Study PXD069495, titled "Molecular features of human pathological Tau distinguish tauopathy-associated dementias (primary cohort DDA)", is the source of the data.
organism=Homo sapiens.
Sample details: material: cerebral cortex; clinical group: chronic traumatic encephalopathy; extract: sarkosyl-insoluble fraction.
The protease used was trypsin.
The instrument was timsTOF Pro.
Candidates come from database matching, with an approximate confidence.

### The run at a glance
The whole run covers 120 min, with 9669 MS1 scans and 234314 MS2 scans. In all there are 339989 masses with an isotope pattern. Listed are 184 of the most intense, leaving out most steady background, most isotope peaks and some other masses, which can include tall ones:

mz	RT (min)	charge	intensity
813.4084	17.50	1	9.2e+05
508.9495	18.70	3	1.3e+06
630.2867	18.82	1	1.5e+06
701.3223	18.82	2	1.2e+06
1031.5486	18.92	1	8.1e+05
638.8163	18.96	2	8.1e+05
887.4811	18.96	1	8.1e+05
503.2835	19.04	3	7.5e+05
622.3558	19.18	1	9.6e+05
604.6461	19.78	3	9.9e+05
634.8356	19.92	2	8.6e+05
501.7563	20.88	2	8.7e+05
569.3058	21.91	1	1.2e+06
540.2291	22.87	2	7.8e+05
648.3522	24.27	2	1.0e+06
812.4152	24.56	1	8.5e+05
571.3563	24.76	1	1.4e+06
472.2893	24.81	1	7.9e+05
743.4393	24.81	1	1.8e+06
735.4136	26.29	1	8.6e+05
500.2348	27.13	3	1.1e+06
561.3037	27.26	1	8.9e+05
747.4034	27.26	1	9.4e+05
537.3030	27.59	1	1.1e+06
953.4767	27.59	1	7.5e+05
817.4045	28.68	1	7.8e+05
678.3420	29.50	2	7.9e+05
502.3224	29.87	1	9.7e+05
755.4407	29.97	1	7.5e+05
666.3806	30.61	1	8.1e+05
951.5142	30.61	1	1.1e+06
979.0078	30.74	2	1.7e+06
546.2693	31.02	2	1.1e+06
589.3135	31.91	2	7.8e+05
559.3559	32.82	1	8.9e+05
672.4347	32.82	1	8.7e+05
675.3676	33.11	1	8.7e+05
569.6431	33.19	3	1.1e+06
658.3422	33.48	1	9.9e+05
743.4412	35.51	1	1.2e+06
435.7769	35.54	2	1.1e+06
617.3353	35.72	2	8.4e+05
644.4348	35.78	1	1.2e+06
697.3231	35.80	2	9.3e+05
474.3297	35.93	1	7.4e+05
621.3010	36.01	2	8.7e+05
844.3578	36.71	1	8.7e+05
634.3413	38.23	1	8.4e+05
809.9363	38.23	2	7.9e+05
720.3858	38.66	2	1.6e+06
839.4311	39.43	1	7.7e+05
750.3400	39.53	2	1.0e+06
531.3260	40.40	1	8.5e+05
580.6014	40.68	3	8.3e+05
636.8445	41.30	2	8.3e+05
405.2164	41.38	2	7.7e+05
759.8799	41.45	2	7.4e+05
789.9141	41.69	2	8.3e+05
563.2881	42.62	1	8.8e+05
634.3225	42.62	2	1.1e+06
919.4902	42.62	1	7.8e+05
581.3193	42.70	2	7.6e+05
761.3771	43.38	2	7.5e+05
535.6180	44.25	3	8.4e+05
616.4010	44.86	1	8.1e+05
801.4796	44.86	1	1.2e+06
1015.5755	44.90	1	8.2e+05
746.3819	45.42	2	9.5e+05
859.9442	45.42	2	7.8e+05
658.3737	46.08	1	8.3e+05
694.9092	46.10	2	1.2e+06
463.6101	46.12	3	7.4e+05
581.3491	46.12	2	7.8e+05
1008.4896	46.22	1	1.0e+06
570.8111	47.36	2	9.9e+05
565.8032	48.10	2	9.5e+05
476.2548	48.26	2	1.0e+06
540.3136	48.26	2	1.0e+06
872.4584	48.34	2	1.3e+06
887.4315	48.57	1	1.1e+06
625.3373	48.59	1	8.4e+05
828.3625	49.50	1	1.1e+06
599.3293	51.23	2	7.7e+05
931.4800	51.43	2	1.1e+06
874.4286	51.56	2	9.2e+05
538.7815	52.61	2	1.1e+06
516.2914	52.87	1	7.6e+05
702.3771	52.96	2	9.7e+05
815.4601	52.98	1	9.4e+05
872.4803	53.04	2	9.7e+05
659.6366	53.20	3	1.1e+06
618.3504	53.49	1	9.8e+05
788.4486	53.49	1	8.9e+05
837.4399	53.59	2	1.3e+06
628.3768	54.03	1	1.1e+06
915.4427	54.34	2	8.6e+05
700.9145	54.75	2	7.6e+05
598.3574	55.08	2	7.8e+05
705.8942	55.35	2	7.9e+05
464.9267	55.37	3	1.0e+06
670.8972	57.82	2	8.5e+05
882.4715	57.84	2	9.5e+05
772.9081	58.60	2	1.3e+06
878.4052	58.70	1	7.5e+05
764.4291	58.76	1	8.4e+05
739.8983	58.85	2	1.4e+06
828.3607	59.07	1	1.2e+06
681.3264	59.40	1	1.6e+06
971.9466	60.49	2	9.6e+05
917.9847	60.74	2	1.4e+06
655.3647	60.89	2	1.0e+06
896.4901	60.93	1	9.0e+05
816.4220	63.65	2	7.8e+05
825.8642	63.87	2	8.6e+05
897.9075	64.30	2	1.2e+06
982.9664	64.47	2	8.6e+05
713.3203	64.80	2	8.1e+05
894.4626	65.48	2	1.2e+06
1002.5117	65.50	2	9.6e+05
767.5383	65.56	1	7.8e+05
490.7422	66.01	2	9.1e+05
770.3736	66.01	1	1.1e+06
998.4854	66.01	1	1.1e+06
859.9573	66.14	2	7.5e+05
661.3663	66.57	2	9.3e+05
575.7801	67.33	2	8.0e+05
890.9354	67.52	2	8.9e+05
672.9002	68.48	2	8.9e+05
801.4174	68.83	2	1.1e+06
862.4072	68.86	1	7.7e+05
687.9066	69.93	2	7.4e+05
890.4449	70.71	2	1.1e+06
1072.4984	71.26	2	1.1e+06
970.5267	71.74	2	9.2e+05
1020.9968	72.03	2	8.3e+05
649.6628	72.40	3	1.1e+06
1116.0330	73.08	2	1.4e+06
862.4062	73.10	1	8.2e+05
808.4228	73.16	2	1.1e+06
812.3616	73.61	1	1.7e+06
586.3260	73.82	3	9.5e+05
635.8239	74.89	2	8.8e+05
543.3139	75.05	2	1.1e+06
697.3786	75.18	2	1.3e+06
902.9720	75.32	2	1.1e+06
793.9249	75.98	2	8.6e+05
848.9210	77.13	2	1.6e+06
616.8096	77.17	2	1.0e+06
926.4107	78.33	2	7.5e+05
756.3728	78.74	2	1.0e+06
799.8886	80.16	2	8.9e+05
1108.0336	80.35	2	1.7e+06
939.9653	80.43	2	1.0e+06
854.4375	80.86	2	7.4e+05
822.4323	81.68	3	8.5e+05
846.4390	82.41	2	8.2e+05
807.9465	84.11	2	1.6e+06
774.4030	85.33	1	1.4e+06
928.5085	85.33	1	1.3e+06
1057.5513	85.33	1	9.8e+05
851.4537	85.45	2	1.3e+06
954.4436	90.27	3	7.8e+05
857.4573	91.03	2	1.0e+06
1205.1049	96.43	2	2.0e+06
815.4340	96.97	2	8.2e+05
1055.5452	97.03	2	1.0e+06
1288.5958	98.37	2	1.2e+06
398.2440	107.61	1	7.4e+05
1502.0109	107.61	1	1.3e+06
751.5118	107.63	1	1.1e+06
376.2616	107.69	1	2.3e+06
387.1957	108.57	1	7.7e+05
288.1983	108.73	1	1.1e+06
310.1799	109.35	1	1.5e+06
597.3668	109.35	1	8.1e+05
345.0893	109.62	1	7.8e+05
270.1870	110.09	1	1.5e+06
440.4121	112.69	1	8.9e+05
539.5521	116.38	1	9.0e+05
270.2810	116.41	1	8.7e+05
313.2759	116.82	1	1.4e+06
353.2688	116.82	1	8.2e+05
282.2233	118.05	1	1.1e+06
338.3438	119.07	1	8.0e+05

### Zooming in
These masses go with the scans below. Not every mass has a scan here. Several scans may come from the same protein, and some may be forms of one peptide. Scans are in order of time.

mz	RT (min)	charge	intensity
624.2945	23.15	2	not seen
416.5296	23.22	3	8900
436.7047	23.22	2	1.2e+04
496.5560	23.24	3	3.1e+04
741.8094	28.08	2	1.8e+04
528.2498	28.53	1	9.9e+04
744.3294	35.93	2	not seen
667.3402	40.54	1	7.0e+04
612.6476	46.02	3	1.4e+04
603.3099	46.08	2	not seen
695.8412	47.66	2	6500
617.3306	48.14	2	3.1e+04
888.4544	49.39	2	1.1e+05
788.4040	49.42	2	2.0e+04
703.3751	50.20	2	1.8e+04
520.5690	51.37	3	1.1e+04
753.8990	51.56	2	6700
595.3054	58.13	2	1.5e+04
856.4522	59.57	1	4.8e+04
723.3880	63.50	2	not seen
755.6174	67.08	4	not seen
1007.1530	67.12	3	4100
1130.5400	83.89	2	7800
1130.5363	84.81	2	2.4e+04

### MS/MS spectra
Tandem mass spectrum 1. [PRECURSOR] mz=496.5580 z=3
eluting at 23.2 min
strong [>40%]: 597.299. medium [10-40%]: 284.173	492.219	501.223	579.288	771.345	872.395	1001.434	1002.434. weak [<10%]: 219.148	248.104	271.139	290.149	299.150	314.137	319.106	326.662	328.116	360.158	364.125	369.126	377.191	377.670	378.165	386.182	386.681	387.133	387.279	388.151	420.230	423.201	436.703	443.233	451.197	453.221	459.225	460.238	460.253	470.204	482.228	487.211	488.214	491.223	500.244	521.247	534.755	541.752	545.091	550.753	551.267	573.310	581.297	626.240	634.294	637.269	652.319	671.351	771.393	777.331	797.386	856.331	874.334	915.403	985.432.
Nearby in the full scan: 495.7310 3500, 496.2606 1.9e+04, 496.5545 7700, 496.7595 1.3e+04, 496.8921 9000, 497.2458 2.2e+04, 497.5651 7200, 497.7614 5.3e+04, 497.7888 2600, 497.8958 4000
Matched peaks:
| m/z | ion |
|---|---|
| 284.173 | y2+ |
| 500.244 | y4+ |
| 597.299 | y5+ |
| 299.150 | y5++ |
| 771.345 | y6+ |
| 386.182 | y6++ |
| 872.395 | y7+ |
| 436.703 | y7++ |
| 1001.434 | y8+ |
| 501.223 | y8++ |
| 550.753 | y9++ |
| 388.151 | b3+ |
| 487.211 | b4+ |
| 482.228 | y4-H2O+ |
| 579.288 | y5-H2O+ |
| 290.149 | y5-H2O++ |
| 377.670 | y6-NH3++ |
| 492.219 | y8-H2O++ |
| 541.752 | y9-H2O++ |
| 360.158 | a3+ |
| 459.225 | a4+ |
| 314.137 | int(PSE) |
| 386.681 | y6++ iso1 |
| 1002.434 | y8+ iso1 |
Candidate sequences:
1) [-18.0106]-EEFVETC[+71.0371]PSEHK (prob. 0.75)
From: Microtubule-associated protein 2 (MAP2, P11137), if the peptide is right

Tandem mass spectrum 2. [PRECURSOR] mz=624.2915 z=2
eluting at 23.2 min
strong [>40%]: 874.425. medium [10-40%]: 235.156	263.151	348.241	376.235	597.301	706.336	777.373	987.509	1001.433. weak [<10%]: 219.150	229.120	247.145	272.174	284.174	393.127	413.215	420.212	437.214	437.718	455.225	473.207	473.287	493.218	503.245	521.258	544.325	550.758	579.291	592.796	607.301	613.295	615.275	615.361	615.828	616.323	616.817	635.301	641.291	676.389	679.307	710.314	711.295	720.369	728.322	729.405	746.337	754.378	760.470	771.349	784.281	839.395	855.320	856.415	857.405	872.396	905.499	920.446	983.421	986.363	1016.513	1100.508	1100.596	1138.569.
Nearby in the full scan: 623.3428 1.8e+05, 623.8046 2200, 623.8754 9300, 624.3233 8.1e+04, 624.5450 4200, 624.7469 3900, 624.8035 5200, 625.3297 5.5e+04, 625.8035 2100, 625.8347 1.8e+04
Matched peaks:
| m/z | ion |
|---|---|
| 284.174 | y2+ |
| 413.215 | y3+ |
| 597.301 | y5+ |
| 771.349 | y6+ |
| 872.396 | y7+ |
| 1001.433 | y8+ |
| 1100.508 | y9+ |
| 550.758 | y9++ |
| 247.145 | b2+ |
| 579.291 | y5-H2O+ |
| 983.421 | y8-H2O+ |
| 219.150 | a2+ |
Candidate sequences:
1) FVETC[+71.0371]PSEHK (prob. 0.90)
From: Microtubule-associated protein 2 (MAP2, P11137)

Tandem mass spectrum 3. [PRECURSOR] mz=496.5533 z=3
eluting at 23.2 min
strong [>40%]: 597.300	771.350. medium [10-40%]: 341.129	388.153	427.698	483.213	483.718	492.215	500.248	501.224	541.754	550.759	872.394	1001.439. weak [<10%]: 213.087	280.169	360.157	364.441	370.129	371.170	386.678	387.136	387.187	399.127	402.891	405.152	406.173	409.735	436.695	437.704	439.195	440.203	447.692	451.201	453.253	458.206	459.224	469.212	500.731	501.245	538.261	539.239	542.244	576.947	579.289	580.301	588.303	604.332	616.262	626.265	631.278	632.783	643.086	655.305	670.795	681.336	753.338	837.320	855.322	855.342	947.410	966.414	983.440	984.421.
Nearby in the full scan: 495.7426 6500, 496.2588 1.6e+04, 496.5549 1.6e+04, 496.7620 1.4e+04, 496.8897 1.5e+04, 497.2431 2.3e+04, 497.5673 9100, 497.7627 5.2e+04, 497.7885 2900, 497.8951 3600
Against scan 2, the neutral mass is about 240.07 Da heavier. Shared peaks include that scan's y5+, y6+, y7+, y8+ and y9++.
Matched peaks:
| m/z | ion |
|---|---|
| 500.248 | y4+ |
| 597.300 | y5+ |
| 771.350 | y6+ |
| 872.394 | y7+ |
| 436.695 | y7++ |
| 1001.439 | y8+ |
| 501.224 | y8++ |
| 550.759 | y9++ |
| 388.153 | b3+ |
| 616.262 | b5+ |
| 483.213 | y4-NH3+ |
| 579.289 | y5-H2O+ |
| 753.338 | y6-H2O+ |
| 427.698 | y7-H2O++ |
| 983.440 | y8-H2O+ |
| 984.421 | y8-NH3+ |
| 492.215 | y8-H2O++ |
| 541.754 | y9-H2O++ |
| 542.244 | y9-NH3++ |
| 469.212 | b4-H2O+ |
| 213.087 | a2+ |
| 360.157 | a3+ |
Candidate sequences:
1) [-18.0106]-EEFVETC[+71.0371]PSEHK (prob. 0.75)
From: Microtubule-associated protein 2 (MAP2, P11137), if the peptide is right

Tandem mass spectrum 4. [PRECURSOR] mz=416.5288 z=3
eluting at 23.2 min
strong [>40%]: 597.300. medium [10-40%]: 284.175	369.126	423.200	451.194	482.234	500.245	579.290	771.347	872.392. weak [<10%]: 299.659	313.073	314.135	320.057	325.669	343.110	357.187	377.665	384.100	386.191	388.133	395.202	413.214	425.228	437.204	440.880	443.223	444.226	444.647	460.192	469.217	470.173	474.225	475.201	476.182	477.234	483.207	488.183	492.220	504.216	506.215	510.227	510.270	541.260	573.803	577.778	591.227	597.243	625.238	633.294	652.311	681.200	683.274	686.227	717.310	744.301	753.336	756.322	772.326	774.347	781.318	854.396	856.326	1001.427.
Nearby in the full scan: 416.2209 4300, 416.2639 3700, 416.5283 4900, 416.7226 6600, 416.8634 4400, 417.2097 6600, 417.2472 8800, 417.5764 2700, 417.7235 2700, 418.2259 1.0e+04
The same neutral mass as scan 2, in a different charge state and at about the same time. Shared peaks include scan 2's y2+, y3+, y5+, y6+, y7+ and y8+.
Matched peaks:
| m/z | ion |
|---|---|
| 284.175 | y2+ |
| 413.214 | y3+ |
| 500.245 | y4+ |
| 597.300 | y5+ |
| 771.347 | y6+ |
| 872.392 | y7+ |
| 1001.427 | y8+ |
| 477.234 | b4+ |
| 395.202 | y3-H2O+ |
| 482.234 | y4-H2O+ |
| 579.290 | y5-H2O+ |
| 753.336 | y6-H2O+ |
| 377.665 | y6-NH3++ |
| 854.396 | y7-H2O+ |
| 492.220 | y8-H2O++ |
| 314.135 | int(PSE) |
| 451.194 | int(PSEH) |
| 488.183 | int(C[+71.0371]PSE) |
| 504.216 | int(VETC[+71.0371]) |
Candidate sequences:
1) FVETC[+71.0371]PSEHK (prob. 0.99)
From: Microtubule-associated protein 2 (MAP2, P11137)

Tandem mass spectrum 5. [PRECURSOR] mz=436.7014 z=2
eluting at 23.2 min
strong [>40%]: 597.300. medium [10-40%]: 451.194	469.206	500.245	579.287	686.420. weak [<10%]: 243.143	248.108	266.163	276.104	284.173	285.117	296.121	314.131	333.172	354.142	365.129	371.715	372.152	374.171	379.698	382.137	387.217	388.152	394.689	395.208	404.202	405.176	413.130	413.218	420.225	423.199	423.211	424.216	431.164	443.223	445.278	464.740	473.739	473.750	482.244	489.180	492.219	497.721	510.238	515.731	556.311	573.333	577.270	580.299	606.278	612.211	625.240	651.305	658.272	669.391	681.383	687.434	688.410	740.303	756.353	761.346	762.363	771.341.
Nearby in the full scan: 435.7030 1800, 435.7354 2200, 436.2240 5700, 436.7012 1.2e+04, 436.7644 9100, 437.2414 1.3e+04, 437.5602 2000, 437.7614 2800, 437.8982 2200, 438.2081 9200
Against scan 4, this peptide measures about 375.18 Da lighter. The two peak together, so the shorter may have broken off the longer in the ion source. The peaks in common include scan 4's y2+, y3+, y4+, y5+ and y6+.
Matched peaks:
| m/z | ion |
|---|---|
| 284.173 | y2+ |
| 413.218 | y3+ |
| 500.245 | y4+ |
| 597.300 | y5+ |
| 771.341 | y6+ |
| 276.104 | b2+ |
| 266.163 | y2-H2O+ |
| 395.208 | y3-H2O+ |
| 482.244 | y4-H2O+ |
| 579.287 | y5-H2O+ |
| 248.108 | a2+ |
| 354.142 | int(SEH) |
| 451.194 | int(PSEH) |
Candidate sequences:
1) TC[+71.0371]PSEHK (prob. 0.98)
From: Microtubule-associated protein 2 (MAP2, P11137)

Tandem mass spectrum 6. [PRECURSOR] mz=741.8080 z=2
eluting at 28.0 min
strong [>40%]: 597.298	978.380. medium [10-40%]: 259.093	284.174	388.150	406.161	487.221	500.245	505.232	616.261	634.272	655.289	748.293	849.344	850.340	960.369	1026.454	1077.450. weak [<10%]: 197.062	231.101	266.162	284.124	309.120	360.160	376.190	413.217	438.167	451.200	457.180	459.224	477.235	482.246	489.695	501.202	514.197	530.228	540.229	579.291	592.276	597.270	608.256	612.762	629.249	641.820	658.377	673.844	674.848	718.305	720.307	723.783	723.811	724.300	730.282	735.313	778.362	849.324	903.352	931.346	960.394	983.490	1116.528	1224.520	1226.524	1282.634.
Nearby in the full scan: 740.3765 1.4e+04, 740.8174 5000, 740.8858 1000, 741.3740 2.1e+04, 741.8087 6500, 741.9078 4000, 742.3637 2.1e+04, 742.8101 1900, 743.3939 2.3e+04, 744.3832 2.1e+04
Against scan 2, this peptide measures about 235.03 Da heavier. The peaks in common include scan 2's y2+, y3+ and y5+.
Matched peaks:
| m/z | ion |
|---|---|
| 284.174 | y2+ |
| 413.217 | y3+ |
| 500.245 | y4+ |
| 597.298 | y5+ |
| 748.293 | y6+ |
| 849.344 | y7+ |
| 978.380 | y8+ |
| 489.695 | y8++ |
| 1077.450 | y9+ |
| 1224.520 | y10+ |
| 612.762 | y10++ |
| 259.093 | b2+ |
| 406.161 | b3+ |
| 505.232 | b4+ |
| 634.272 | b5+ |
| 735.313 | b6+ |
| 266.162 | y2-H2O+ |
| 579.291 | y5-H2O+ |
| 730.282 | y6-H2O+ |
| 960.369 | y8-H2O+ |
| 530.228 | y9-H2O++ |
| 388.150 | b3-H2O+ |
| 487.221 | b4-H2O+ |
| 616.261 | b5-H2O+ |
| 231.101 | a2+ |
| 477.235 | a4+ |
| 376.190 | int(EFV) |
Candidate sequences:
1) EEFVETC[+47.9847]PSEHK (prob. 0.90)
From: Microtubule-associated protein 2 (MAP2, P11137)

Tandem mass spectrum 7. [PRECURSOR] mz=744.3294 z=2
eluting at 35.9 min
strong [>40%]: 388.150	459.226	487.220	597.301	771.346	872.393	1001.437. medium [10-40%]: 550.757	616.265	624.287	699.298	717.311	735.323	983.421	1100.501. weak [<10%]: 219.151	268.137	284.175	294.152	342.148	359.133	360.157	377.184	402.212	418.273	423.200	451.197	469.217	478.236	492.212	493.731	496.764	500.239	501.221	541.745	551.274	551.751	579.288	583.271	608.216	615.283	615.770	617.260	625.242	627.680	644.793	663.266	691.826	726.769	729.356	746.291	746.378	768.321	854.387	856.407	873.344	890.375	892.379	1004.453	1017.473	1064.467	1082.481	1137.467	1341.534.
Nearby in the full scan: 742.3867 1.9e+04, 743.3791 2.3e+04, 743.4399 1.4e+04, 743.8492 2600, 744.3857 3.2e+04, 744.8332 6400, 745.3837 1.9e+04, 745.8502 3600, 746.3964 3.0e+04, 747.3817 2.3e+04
Against scan 6, this peptide measures about 5.04 Da heavier. Recurring here: that scan's y2+, y4+ and y5+.
Matched peaks:
| m/z | ion |
|---|---|
| 284.175 | y2+ |
| 500.239 | y4+ |
| 597.301 | y5+ |
| 771.346 | y6+ |
| 872.393 | y7+ |
| 1001.437 | y8+ |
| 501.221 | y8++ |
| 1100.501 | y9+ |
| 550.757 | y9++ |
| 624.287 | y10++ |
| 388.150 | b3+ |
| 487.220 | b4+ |
| 616.265 | b5+ |
| 717.311 | b6+ |
| 1341.534 | b11+ |
| 579.288 | y5-H2O+ |
| 854.387 | y7-H2O+ |
| 983.421 | y8-H2O+ |
| 492.212 | y8-H2O++ |
| 1082.481 | y9-H2O+ |
| 541.745 | y9-H2O++ |
| 615.283 | y10-H2O++ |
| 615.770 | y10-NH3++ |
| 699.298 | b6-H2O+ |
| 873.344 | b7-H2O+ |
| 360.157 | a3+ |
| 459.226 | a4+ |
| 735.323 | precursor-H2O++ |
| 451.197 | int(PSEH) |
Candidate sequences:
1) [-18.0106]-EEFVETC[+71.0371]PSEHK (prob. 0.75)
From: Microtubule-associated protein 2 (MAP2, P11137), if the peptide is right

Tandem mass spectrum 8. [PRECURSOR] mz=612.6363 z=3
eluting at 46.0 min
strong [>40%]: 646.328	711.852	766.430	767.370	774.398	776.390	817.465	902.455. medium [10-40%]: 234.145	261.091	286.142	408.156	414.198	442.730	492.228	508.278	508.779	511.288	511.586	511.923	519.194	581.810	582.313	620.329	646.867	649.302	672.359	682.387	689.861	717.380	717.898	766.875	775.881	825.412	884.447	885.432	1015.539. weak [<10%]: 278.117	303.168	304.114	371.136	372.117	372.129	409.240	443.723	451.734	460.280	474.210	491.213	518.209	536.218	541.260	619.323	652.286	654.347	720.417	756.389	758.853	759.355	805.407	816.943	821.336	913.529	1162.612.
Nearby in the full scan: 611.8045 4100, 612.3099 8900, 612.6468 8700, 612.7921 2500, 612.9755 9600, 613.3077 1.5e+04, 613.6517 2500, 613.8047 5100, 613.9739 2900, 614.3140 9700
Matched peaks:
| m/z | ion |
|---|---|
| 234.145 | y2+ |
| 492.228 | y4+ |
| 620.329 | y5+ |
| 717.380 | y6+ |
| 774.398 | y7+ |
| 902.455 | y8+ |
| 451.734 | y8++ |
| 1015.539 | y9+ |
| 508.278 | y9++ |
| 1162.612 | y10+ |
| 581.810 | y10++ |
| 646.328 | y11++ |
| 711.852 | y12++ |
| 775.881 | y13++ |
| 825.412 | y14++ |
| 286.142 | b3+ |
| 414.198 | b4+ |
| 821.336 | b7+ |
| 474.210 | y4-H2O+ |
| 756.389 | y7-H2O+ |
| 884.447 | y8-H2O+ |
| 885.432 | y8-NH3+ |
| 442.730 | y8-H2O++ |
| 766.875 | y13-H2O++ |
| 767.370 | y13-NH3++ |
| 261.091 | int(ME) |
| 408.156 | int(MEF) |
| 536.218 | int(QMEF) |
| 582.313 | y10++ iso1 |
Candidate sequences:
1) ADVQMEFIQGPKEESK (prob. 0.99)
From: Microtubule-associated protein 2 (MAP2, P11137)

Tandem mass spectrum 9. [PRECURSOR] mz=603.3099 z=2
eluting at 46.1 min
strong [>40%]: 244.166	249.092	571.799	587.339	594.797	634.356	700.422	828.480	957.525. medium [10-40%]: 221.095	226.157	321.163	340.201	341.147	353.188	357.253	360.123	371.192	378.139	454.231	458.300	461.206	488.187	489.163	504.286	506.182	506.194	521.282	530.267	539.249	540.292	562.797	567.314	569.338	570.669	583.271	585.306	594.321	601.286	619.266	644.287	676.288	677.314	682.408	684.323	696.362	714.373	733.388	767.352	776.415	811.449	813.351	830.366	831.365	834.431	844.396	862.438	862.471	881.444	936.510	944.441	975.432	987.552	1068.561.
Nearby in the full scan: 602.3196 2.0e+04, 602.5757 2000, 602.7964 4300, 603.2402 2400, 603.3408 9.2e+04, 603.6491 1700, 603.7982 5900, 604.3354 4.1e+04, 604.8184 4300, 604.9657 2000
Matched peaks:
| m/z | ion |
|---|---|
| 244.166 | y2+ |
| 357.253 | y3+ |
| 458.300 | y4+ |
| 587.339 | y5+ |
| 700.422 | y6+ |
| 828.480 | y7+ |
| 957.525 | y8+ |
| 249.092 | b2+ |
| 378.139 | b3+ |
| 506.194 | b4+ |
| 619.266 | b5+ |
| 226.157 | y2-H2O+ |
| 569.338 | y5-H2O+ |
| 682.408 | y6-H2O+ |
| 811.449 | y7-NH3+ |
| 521.282 | y9-NH3++ |
| 360.123 | b3-H2O+ |
| 488.187 | b4-H2O+ |
| 489.163 | b4-NH3+ |
| 684.323 | b6-CH4SO+ |
| 831.365 | b7-H2O+ |
| 944.441 | b8-H2O+ |
| 221.095 | a2+ |
| 594.797 | precursor-NH3++ |
| 371.192 | int(EQL) |
Candidate sequences:
1) M[+15.9949]TEQLETIPK (prob. 0.99)
From: Microtubule-associated protein 2 (MAP2, P11137)

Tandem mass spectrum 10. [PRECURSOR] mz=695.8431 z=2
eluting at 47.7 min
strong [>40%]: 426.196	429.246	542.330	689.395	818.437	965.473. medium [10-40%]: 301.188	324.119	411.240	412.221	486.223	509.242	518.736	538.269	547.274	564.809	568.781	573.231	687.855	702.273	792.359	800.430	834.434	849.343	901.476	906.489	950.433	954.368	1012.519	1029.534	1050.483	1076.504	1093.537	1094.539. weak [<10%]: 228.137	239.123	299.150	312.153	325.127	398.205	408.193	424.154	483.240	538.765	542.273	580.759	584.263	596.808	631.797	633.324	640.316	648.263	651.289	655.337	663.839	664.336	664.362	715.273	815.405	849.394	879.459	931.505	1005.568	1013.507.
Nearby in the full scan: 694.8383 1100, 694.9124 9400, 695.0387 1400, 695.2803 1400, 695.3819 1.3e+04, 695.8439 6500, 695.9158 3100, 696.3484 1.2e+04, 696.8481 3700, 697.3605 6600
Matched peaks:
| m/z | ion |
|---|---|
| 301.188 | y3+ |
| 429.246 | y4+ |
| 542.330 | y5+ |
| 689.395 | y6+ |
| 818.437 | y7+ |
| 573.231 | b5+ |
| 702.273 | b6+ |
| 849.343 | b7+ |
| 412.221 | y4-NH3+ |
| 800.430 | y7-H2O+ |
Candidate sequences:
1) [+27.9949]-ADVQMEFIQGPK (prob. 0.30)
From: Microtubule-associated protein 2 (MAP2, P11137), if the peptide is right

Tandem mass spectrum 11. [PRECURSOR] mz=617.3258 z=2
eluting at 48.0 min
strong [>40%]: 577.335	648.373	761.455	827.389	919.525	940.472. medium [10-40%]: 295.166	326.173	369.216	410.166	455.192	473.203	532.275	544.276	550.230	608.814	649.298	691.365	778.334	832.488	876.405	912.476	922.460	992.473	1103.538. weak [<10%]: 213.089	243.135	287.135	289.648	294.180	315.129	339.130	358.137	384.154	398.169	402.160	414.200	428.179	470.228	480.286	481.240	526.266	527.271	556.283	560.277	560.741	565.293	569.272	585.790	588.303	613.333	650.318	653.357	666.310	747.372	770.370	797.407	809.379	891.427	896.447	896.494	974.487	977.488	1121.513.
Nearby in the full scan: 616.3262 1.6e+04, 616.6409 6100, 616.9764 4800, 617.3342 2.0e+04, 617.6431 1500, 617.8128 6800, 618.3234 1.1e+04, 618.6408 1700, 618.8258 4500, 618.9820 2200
Matched peaks:
| m/z | ion |
|---|---|
| 294.180 | y2+ |
| 480.286 | y4+ |
| 577.335 | y5+ |
| 648.373 | y6+ |
| 761.455 | y7+ |
| 832.488 | y8+ |
| 919.525 | y9+ |
| 315.129 | b4+ |
| 402.160 | b5+ |
| 473.203 | b6+ |
| 940.472 | b11+ |
| 384.154 | b5-H2O+ |
| 455.192 | b6-H2O+ |
| 922.460 | b11-H2O+ |
| 287.135 | a4+ |
| 912.476 | a11+ |
| 608.814 | precursor-NH3++ |
| 369.216 | int(LAPS) |
Candidate sequences:
1) AGGESALAPSVFK (prob. 0.99)
From: Microtubule-associated protein 2 (MAP2, P11137)

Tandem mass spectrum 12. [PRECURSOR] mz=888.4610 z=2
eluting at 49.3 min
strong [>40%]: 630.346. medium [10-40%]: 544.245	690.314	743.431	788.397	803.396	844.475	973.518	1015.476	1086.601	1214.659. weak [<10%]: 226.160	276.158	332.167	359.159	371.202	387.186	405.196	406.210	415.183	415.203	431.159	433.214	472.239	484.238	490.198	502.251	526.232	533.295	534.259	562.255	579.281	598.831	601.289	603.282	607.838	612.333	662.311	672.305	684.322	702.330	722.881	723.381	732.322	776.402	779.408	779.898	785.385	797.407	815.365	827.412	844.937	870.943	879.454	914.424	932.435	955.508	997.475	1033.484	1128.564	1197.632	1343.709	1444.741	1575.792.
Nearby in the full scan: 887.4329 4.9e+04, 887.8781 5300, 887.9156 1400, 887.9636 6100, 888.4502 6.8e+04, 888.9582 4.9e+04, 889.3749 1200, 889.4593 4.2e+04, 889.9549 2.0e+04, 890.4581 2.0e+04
Matched peaks:
| m/z | ion |
|---|---|
| 276.158 | y2+ |
| 405.196 | y3+ |
| 533.295 | y4+ |
| 630.346 | y5+ |
| 743.431 | y6+ |
| 844.475 | y7+ |
| 973.518 | y8+ |
| 1086.601 | y9+ |
| 1214.659 | y10+ |
| 607.838 | y10++ |
| 1343.709 | y11+ |
| 1444.741 | y12+ |
| 722.881 | y12++ |
| 1575.792 | y13+ |
| 788.397 | y13++ |
| 844.937 | y14++ |
| 332.167 | b3+ |
| 433.214 | b4+ |
| 562.255 | b5+ |
| 690.314 | b6+ |
| 803.396 | b7+ |
| 932.435 | b8+ |
| 1033.484 | b9+ |
| 387.186 | y3-H2O+ |
| 612.333 | y5-H2O+ |
| 955.508 | y8-H2O+ |
| 1197.632 | y10-NH3+ |
| 598.831 | y10-H2O++ |
| 779.408 | y13-H2O++ |
| 779.898 | y13-NH3++ |
| 415.203 | b4-H2O+ |
| 544.245 | b5-H2O+ |
| 672.305 | b6-H2O+ |
| 785.385 | b7-H2O+ |
| 914.424 | b8-H2O+ |
| 1015.476 | b9-H2O+ |
| 1128.564 | b10-H2O+ |
| 534.259 | a5+ |
| 879.454 | precursor-H2O++ |
| 359.159 | int(TEQ) |
| 472.239 | int(TEQL) |
| 484.238 | int(PKEE) |
| 490.198 | int(MTEQ) |
| 723.381 | y12++ iso1 |
Candidate sequences:
1) SIMTEQLETIPKEEK (prob. 0.99)
From: Microtubule-associated protein 2 (MAP2, P11137)

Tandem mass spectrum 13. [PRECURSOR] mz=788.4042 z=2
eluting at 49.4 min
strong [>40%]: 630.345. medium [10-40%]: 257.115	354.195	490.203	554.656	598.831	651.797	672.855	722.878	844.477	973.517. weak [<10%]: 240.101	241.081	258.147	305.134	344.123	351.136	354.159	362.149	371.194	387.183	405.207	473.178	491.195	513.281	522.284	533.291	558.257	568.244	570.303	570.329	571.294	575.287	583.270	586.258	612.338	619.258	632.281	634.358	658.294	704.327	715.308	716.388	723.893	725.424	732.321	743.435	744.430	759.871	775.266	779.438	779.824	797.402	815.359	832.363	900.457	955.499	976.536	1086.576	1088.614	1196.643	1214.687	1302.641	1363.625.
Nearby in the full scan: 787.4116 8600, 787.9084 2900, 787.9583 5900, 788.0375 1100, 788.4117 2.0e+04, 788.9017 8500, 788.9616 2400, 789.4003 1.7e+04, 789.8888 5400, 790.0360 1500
Compared with scan 12, the neutral mass is about 200.11 Da lighter. Recurring here: scan 12's y4+, y5+, y6+, y7+, y8+ and y12++. Shifted by that mass: that scan's b8+ to 732.321 (b6+ here).
Matched peaks:
| m/z | ion |
|---|---|
| 533.291 | y4+ |
| 630.345 | y5+ |
| 743.435 | y6+ |
| 844.477 | y7+ |
| 973.517 | y8+ |
| 722.878 | y12++ |
| 732.321 | b6+ |
| 258.147 | y2-H2O+ |
| 387.183 | y3-H2O+ |
| 612.338 | y5-H2O+ |
| 725.424 | y6-H2O+ |
| 955.499 | y8-H2O+ |
| 1196.643 | y10-H2O+ |
| 598.831 | y10-H2O++ |
| 344.123 | b3-H2O+ |
| 586.258 | b5-NH3+ |
| 815.359 | b7-H2O+ |
| 704.327 | a6+ |
| 371.194 | int(EQL) |
Candidate sequences:
1) MTEQLETIPKEEK (prob. 0.99)
From: Microtubule-associated protein 2 (MAP2, P11137)

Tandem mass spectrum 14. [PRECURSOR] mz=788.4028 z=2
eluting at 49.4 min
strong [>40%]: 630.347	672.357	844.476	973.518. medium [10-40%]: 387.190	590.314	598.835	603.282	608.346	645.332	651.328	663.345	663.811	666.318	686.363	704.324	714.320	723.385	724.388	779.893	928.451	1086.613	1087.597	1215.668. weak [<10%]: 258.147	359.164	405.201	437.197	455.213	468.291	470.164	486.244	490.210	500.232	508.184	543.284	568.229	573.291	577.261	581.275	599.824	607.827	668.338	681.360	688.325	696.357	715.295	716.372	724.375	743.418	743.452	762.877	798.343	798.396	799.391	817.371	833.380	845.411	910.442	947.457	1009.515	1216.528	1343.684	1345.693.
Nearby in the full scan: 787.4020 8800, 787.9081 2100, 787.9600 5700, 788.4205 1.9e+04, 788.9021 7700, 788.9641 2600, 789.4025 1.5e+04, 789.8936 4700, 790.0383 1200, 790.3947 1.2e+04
The same precursor as scan 13 and at about the same time. The peaks in common include scan 13's y5+, y6+, y7+ and y8+.
Matched peaks:
| m/z | ion |
|---|---|
| 405.201 | y3+ |
| 630.347 | y5+ |
| 743.418 | y6+ |
| 844.476 | y7+ |
| 973.518 | y8+ |
| 1086.613 | y9+ |
| 607.827 | y10++ |
| 1343.684 | y11+ |
| 672.357 | y11++ |
| 603.282 | b5+ |
| 833.380 | b7+ |
| 258.147 | y2-H2O+ |
| 387.190 | y3-H2O+ |
| 598.835 | y10-H2O++ |
| 663.345 | y11-H2O++ |
| 714.320 | b6-H2O+ |
| 715.295 | b6-NH3+ |
| 928.451 | b8-H2O+ |
| 779.893 | precursor-NH3++ |
Candidate sequences:
1) MTEQLETIPKEEK (prob. 0.99)
From: Microtubule-associated protein 2 (MAP2, P11137)

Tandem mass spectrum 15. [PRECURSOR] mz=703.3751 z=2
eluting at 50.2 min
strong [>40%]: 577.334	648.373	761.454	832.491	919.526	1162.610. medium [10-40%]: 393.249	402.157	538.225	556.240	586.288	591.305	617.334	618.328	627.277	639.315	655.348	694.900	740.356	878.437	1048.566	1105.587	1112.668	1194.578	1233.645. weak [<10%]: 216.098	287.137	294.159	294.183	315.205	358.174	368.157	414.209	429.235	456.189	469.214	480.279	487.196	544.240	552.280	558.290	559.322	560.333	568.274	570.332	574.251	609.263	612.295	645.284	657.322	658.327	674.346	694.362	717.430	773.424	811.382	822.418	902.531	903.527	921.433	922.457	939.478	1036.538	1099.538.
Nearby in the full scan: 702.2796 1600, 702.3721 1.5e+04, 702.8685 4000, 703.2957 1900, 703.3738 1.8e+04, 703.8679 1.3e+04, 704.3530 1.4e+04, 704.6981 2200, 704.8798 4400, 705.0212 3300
Against scan 11, this peptide measures about 172.10 Da heavier. Recurring here: that scan's y2+, y4+, y5+, y6+, y7+, y8+ and y9+. Moved by the same mass: scan 11's b5+ to 574.251 (b7+ here).
Matched peaks:
| m/z | ion |
|---|---|
| 294.183 | y2+ |
| 393.249 | y3+ |
| 480.279 | y4+ |
| 577.334 | y5+ |
| 648.373 | y6+ |
| 761.454 | y7+ |
| 832.491 | y8+ |
| 919.526 | y9+ |
| 1048.566 | y10+ |
| 1105.587 | y11+ |
| 1162.610 | y12+ |
| 1233.645 | y13+ |
| 617.334 | y13++ |
| 358.174 | b5+ |
| 574.251 | b7+ |
| 645.284 | b8+ |
| 559.322 | y5-H2O+ |
| 556.240 | b7-H2O+ |
| 627.277 | b8-H2O+ |
| 740.356 | b9-H2O+ |
| 694.362 | precursor-H2O++ |
Candidate sequences:
1) TAAGGESALAPSVFK (prob. 0.99)
From: Microtubule-associated protein 2 (MAP2, P11137)

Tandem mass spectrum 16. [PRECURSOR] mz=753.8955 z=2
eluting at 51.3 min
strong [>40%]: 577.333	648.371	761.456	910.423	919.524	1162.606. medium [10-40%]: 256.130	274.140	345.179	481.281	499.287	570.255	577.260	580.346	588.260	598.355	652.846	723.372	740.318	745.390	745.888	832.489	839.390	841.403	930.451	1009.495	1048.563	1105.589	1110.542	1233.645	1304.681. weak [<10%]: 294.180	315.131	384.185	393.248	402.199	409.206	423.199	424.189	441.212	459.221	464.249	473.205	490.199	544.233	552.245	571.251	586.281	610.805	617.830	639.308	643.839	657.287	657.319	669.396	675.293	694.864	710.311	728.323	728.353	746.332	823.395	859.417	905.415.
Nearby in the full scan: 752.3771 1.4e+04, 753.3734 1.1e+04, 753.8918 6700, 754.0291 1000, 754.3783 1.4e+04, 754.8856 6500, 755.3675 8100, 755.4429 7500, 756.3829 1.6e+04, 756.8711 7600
Against scan 15, the neutral mass is about 101.04 Da heavier. Shared peaks include that scan's y6+, y7+, y8+, y9+, y10+, y11+, y12+ and y13+. Moved by the same mass: scan 15's b5+ to 459.221 (b6+ here), b7+ to 675.293 (b8+ here), b8+ to 746.332 (b9+ here).
Matched peaks:
| m/z | ion |
|---|---|
| 294.180 | y2+ |
| 393.248 | y3+ |
| 577.333 | y5+ |
| 648.371 | y6+ |
| 761.456 | y7+ |
| 832.489 | y8+ |
| 919.524 | y9+ |
| 1048.563 | y10+ |
| 1105.589 | y11+ |
| 1162.606 | y12+ |
| 1233.645 | y13+ |
| 1304.681 | y14+ |
| 652.846 | y14++ |
| 274.140 | b3+ |
| 345.179 | b4+ |
| 402.199 | b5+ |
| 459.221 | b6+ |
| 588.260 | b7+ |
| 675.293 | b8+ |
| 746.332 | b9+ |
| 859.417 | b10+ |
| 930.451 | b11+ |
| 643.839 | y14-H2O++ |
| 694.864 | y15-NH3++ |
| 256.130 | b3-H2O+ |
| 384.185 | b5-H2O+ |
| 441.212 | b6-H2O+ |
| 570.255 | b7-H2O+ |
| 657.287 | b8-H2O+ |
| 728.323 | b9-H2O+ |
| 841.403 | b10-H2O+ |
| 1009.495 | b12-H2O+ |
| 315.131 | int(AGGE) |
Candidate sequences:
1) TTAAGGESALAPSVFK (prob. 0.99)
From: Microtubule-associated protein 2 (MAP2, P11137)

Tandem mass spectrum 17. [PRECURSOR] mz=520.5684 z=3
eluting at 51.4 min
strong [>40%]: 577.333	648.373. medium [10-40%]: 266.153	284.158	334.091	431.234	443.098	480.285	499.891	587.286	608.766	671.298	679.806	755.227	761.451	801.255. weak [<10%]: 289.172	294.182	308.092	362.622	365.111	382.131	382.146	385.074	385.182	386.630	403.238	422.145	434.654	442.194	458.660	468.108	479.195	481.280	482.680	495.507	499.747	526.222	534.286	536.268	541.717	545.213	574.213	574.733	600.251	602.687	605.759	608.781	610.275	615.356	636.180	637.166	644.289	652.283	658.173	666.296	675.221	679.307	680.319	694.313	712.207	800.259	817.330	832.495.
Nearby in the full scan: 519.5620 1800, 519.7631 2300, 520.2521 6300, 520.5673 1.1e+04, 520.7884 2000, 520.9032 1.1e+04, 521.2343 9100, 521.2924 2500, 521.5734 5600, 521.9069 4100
Matched peaks:
| m/z | ion |
|---|---|
| 294.182 | y2+ |
| 480.285 | y4+ |
| 577.333 | y5+ |
| 289.172 | y5++ |
| 648.373 | y6+ |
| 761.451 | y7+ |
| 832.495 | y8+ |
| 679.307 | y14++ |
Candidate sequences:
1) TTAAGGESALAPSVFK and an iron(III) ion in place of three protons (+52.911 Da), position not fixed by the fragments (prob. 0.40)
From: Microtubule-associated protein 2 (MAP2, P11137), if the peptide is right

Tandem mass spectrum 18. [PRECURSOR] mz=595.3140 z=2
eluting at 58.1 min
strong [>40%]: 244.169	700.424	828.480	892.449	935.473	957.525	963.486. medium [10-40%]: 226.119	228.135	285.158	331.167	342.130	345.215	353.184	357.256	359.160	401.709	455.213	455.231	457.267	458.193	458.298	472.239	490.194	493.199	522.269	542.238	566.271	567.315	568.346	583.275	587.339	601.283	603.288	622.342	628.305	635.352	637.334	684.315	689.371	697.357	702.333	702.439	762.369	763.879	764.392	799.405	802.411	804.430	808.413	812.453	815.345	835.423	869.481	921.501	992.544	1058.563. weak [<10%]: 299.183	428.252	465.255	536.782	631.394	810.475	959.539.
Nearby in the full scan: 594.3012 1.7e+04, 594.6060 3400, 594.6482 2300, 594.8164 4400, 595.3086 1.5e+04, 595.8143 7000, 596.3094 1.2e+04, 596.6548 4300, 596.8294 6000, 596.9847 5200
Relative to scan 9, the neutral mass is about 15.99 Da lighter. Shared peaks include that scan's y2+, y3+, y4+, y5+, y6+, y7+ and y8+. Shifted by that mass: that scan's b4+ to 490.194, b5+ to 603.288.
Matched peaks:
| m/z | ion |
|---|---|
| 244.169 | y2+ |
| 357.256 | y3+ |
| 458.298 | y4+ |
| 587.339 | y5+ |
| 700.424 | y6+ |
| 828.480 | y7+ |
| 957.525 | y8+ |
| 1058.563 | y9+ |
| 490.194 | b4+ |
| 603.288 | b5+ |
| 810.475 | y7-H2O+ |
| 815.345 | b7-H2O+ |
| 457.267 | int(LETI) |
| 472.239 | int(TEQL) |
Candidate sequences:
1) MTEQLETIPK (prob. 0.99)
From: Microtubule-associated protein 2 (MAP2, P11137)

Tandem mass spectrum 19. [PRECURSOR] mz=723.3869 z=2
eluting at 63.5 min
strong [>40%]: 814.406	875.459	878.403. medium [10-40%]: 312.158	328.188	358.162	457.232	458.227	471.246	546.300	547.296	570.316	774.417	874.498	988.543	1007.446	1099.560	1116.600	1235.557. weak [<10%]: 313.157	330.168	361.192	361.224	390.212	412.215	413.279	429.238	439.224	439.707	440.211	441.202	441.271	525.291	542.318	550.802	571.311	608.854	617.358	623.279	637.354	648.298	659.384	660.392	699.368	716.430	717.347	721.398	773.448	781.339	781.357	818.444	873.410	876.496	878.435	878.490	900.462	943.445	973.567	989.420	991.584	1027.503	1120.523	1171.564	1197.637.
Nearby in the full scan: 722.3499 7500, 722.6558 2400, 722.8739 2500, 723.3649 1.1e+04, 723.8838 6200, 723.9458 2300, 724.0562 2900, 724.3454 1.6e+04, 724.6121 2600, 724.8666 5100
Matched peaks:
| m/z | ion |
|---|---|
| 390.212 | y4+ |
| 546.300 | y6+ |
| 659.384 | y7+ |
| 774.417 | y8+ |
| 875.459 | y9+ |
| 988.543 | y10+ |
| 1116.600 | y11+ |
| 330.168 | b3+ |
| 458.227 | b4+ |
| 571.311 | b5+ |
| 900.462 | b8+ |
| 1099.560 | y11-NH3+ |
| 312.158 | b3-H2O+ |
| 440.211 | b4-H2O+ |
| 441.202 | b4-NH3+ |
Candidate sequences:
1) DTLQITDLGVSGAR (prob. 0.99)
From: Microtubule-associated protein 2 (MAP2, P11137)

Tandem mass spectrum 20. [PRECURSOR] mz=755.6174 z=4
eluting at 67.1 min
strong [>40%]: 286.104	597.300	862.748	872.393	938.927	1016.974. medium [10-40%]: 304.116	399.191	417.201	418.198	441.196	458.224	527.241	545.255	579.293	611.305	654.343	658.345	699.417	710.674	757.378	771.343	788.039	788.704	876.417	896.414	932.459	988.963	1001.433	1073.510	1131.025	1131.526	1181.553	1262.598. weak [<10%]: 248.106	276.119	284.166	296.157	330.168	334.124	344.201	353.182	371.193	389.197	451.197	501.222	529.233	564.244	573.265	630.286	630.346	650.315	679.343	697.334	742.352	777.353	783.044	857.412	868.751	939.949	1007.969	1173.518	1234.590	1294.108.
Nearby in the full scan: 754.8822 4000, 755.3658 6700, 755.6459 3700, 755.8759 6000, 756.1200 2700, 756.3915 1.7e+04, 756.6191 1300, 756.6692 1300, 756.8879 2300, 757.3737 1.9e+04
Compared with scan 2, this peptide measures about 1771.87 Da heavier. The peaks in common include scan 2's y2+, y5+, y6+, y7+ and y8+.
Matched peaks:
| m/z | ion |
|---|---|
| 284.166 | y2+ |
| 597.300 | y5+ |
| 771.343 | y6+ |
| 872.393 | y7+ |
| 1001.433 | y8+ |
| 501.222 | y8++ |
| 938.927 | y16++ |
| 1016.974 | y18++ |
| 1073.510 | y19++ |
| 1131.025 | y20++ |
| 1181.553 | y21++ |
| 788.039 | y21+++ |
| 304.116 | b3+ |
| 417.201 | b4+ |
| 545.255 | b5+ |
| 658.345 | b6+ |
| 579.293 | y5-H2O+ |
| 1007.969 | y18-H2O++ |
| 286.104 | b3-H2O+ |
| 399.191 | b4-H2O+ |
| 527.241 | b5-H2O+ |
| 742.352 | b7-NH3+ |
| 276.119 | a3+ |
| 630.346 | a6+ |
| 330.168 | int(DTL) |
| 451.197 | int(PSEH) |
| 458.224 | int(DTLQ) |
| 1131.526 | y20++ iso1 |
Candidate sequences:
1) SDTLQITDLGVSGAREEFVETC[+71.0371]PSEHK (prob. 0.99)
From: Microtubule-associated protein 2 (MAP2, P11137)

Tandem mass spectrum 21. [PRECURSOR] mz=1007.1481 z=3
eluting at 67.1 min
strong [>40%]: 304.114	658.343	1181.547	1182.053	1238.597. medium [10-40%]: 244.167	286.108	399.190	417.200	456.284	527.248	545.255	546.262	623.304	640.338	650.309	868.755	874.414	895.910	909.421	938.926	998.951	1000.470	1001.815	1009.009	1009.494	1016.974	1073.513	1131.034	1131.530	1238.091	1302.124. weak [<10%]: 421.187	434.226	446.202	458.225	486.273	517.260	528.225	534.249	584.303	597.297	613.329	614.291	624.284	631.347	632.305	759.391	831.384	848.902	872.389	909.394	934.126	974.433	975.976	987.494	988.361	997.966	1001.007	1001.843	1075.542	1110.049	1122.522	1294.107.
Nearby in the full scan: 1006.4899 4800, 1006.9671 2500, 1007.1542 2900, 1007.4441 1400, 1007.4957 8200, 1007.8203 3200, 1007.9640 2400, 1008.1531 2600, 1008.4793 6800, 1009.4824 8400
The same neutral mass as scan 20, at another charge and at about the same time. Shared peaks include that scan's b6+, y5+, y7+, y16++, y18++, y19++, y20++ and y21++.
Matched peaks:
| m/z | ion |
|---|---|
| 597.297 | y5+ |
| 872.389 | y7+ |
| 624.284 | y10++ |
| 831.384 | y13++ |
| 938.926 | y16++ |
| 1016.974 | y18++ |
| 1073.513 | y19++ |
| 1131.034 | y20++ |
| 1181.547 | y21++ |
| 1238.091 | y22++ |
| 1302.124 | y23++ |
| 304.114 | b3+ |
| 417.200 | b4+ |
| 545.255 | b5+ |
| 658.343 | b6+ |
| 759.391 | b7+ |
| 874.414 | b8+ |
| 987.494 | b9+ |
| 1122.522 | y20-NH3++ |
| 286.108 | b3-H2O+ |
| 399.190 | b4-H2O+ |
| 527.248 | b5-H2O+ |
| 528.225 | b5-NH3+ |
| 640.338 | b6-H2O+ |
| 1001.007 | b19-H2O++ |
| 517.260 | a5+ |
| 456.284 | int(TLQI) |
| 458.225 | int(DTLQ) |
| 1131.530 | y20++ iso1 |
| 1182.053 | y21++ iso1 |
| 1238.597 | y22++ iso1 |
Candidate sequences:
1) SDTLQITDLGVSGAREEFVETC[+71.0371]PSEHK (prob. 0.90)
From: Microtubule-associated protein 2 (MAP2, P11137)

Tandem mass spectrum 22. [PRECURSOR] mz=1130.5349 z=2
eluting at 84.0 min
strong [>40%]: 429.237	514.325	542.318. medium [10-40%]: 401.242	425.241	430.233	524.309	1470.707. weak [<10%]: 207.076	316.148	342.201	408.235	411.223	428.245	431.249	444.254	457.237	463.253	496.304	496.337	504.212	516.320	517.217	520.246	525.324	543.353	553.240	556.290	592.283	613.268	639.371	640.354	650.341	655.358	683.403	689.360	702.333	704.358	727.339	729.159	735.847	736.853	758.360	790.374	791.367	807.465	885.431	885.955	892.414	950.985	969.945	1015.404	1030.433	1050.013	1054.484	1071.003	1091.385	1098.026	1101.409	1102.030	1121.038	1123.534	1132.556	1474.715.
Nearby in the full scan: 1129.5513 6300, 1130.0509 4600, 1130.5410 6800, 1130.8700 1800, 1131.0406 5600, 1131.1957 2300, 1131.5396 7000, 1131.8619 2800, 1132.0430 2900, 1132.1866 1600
Matched peaks:
| m/z | ion |
|---|---|
| 520.246 | y4+ |
| 704.358 | y6+ |
| 1470.707 | y14+ |
| 735.847 | y14++ |
| 429.237 | b4+ |
| 542.318 | b5+ |
| 639.371 | b6+ |
| 790.374 | b7+ |
| 727.339 | y14-NH3++ |
| 411.223 | b4-H2O+ |
| 524.309 | b5-H2O+ |
| 401.242 | a4+ |
| 514.325 | a5+ |
| 316.148 | int(SVE) |
| 342.201 | int(VEI) |
| 613.268 | int(PC[+47.9847]PPAV) |
Candidate sequences:
1) LSVEIPC[+47.9847]PPAVSEADLATDER (prob. 0.25)
From: Microtubule-associated protein 2 (MAP2, P11137), if the peptide is right

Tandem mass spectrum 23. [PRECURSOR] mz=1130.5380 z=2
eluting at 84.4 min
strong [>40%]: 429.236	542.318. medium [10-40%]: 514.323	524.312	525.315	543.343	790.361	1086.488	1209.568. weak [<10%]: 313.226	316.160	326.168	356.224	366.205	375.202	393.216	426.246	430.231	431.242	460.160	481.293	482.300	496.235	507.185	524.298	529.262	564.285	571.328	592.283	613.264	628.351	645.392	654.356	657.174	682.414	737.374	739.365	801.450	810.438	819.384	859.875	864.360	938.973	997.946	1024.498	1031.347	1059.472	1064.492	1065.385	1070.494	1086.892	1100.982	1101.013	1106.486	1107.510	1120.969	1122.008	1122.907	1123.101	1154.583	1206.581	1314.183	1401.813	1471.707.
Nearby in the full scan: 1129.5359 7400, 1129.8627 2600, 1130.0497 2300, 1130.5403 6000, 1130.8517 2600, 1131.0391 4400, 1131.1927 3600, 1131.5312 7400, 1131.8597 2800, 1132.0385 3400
Matched peaks:
| m/z | ion |
|---|---|
| 819.384 | y7+ |
| 1106.486 | y10+ |
| 859.875 | y16++ |
| 429.236 | b4+ |
| 542.318 | b5+ |
| 790.361 | b7+ |
| 1154.583 | b11+ |
| 524.312 | b5-H2O+ |
| 514.323 | a5+ |
| 1122.008 | precursor-NH3++ |
| 613.264 | int(PC[+47.9847]PPAV) |
Candidate sequences:
1) LSVEIPC[+47.9847]PPAVSEADLATDER (prob. 0.40)
From: Microtubule-associated protein 2 (MAP2, P11137), if the peptide is right

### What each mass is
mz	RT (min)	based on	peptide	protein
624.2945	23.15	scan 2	FVETC[+71.0371]PSEHK	MAP2
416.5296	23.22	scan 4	FVETC[+71.0371]PSEHK	MAP2
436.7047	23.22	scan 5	TC[+71.0371]PSEHK	MAP2
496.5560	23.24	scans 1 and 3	[-18.0106]-EEFVETC[+71.0371]PSEHK (uncertain)	MAP2, if the peptide is right
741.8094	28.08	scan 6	EEFVETC[+47.9847]PSEHK	MAP2
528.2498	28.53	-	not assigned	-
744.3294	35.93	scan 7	[-18.0106]-EEFVETC[+71.0371]PSEHK (uncertain)	MAP2, if the peptide is right
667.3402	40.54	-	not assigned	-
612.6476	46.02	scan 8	ADVQMEFIQGPKEESK	MAP2
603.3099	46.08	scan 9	M[+15.9949]TEQLETIPK	MAP2
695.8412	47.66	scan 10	[+27.9949]-ADVQMEFIQGPK (only a guess)	MAP2, if the peptide is right
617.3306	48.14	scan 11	AGGESALAPSVFK	MAP2
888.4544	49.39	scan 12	SIMTEQLETIPKEEK	MAP2
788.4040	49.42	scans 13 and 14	MTEQLETIPKEEK	MAP2
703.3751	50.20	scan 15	TAAGGESALAPSVFK	MAP2
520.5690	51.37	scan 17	TTAAGGESALAPSVFK with an iron(III) ion in place of three protons (+52.911 Da); the site is not settled (only a guess)	MAP2, if the peptide is right
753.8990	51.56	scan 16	TTAAGGESALAPSVFK	MAP2
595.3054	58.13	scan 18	MTEQLETIPK	MAP2
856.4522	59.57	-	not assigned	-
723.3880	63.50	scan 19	DTLQITDLGVSGAR	MAP2
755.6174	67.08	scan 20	SDTLQITDLGVSGAREEFVETC[+71.0371]PSEHK	MAP2
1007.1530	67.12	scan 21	SDTLQITDLGVSGAREEFVETC[+71.0371]PSEHK	MAP2
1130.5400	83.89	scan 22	LSVEIPC[+47.9847]PPAVSEADLATDER (only a guess)	MAP2, if the peptide is right
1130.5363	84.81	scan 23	LSVEIPC[+47.9847]PPAVSEADLATDER (only a guess)	MAP2, if the peptide is right

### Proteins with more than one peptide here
- Scans 2, 4, 5, 6, 8, 9, 11, 12, 13, 14, 15, 16, 18, 19, 20 and 21: 12 peptides of Microtubule-associated protein 2 (MAP2, P11137). These scans cover residues 1190-1205, 1252-1278, 1398-1412 and 1506-1521 of its 1827 residues. Scans 1, 3, 7, 10, 17, 22 and 23 may belong here too.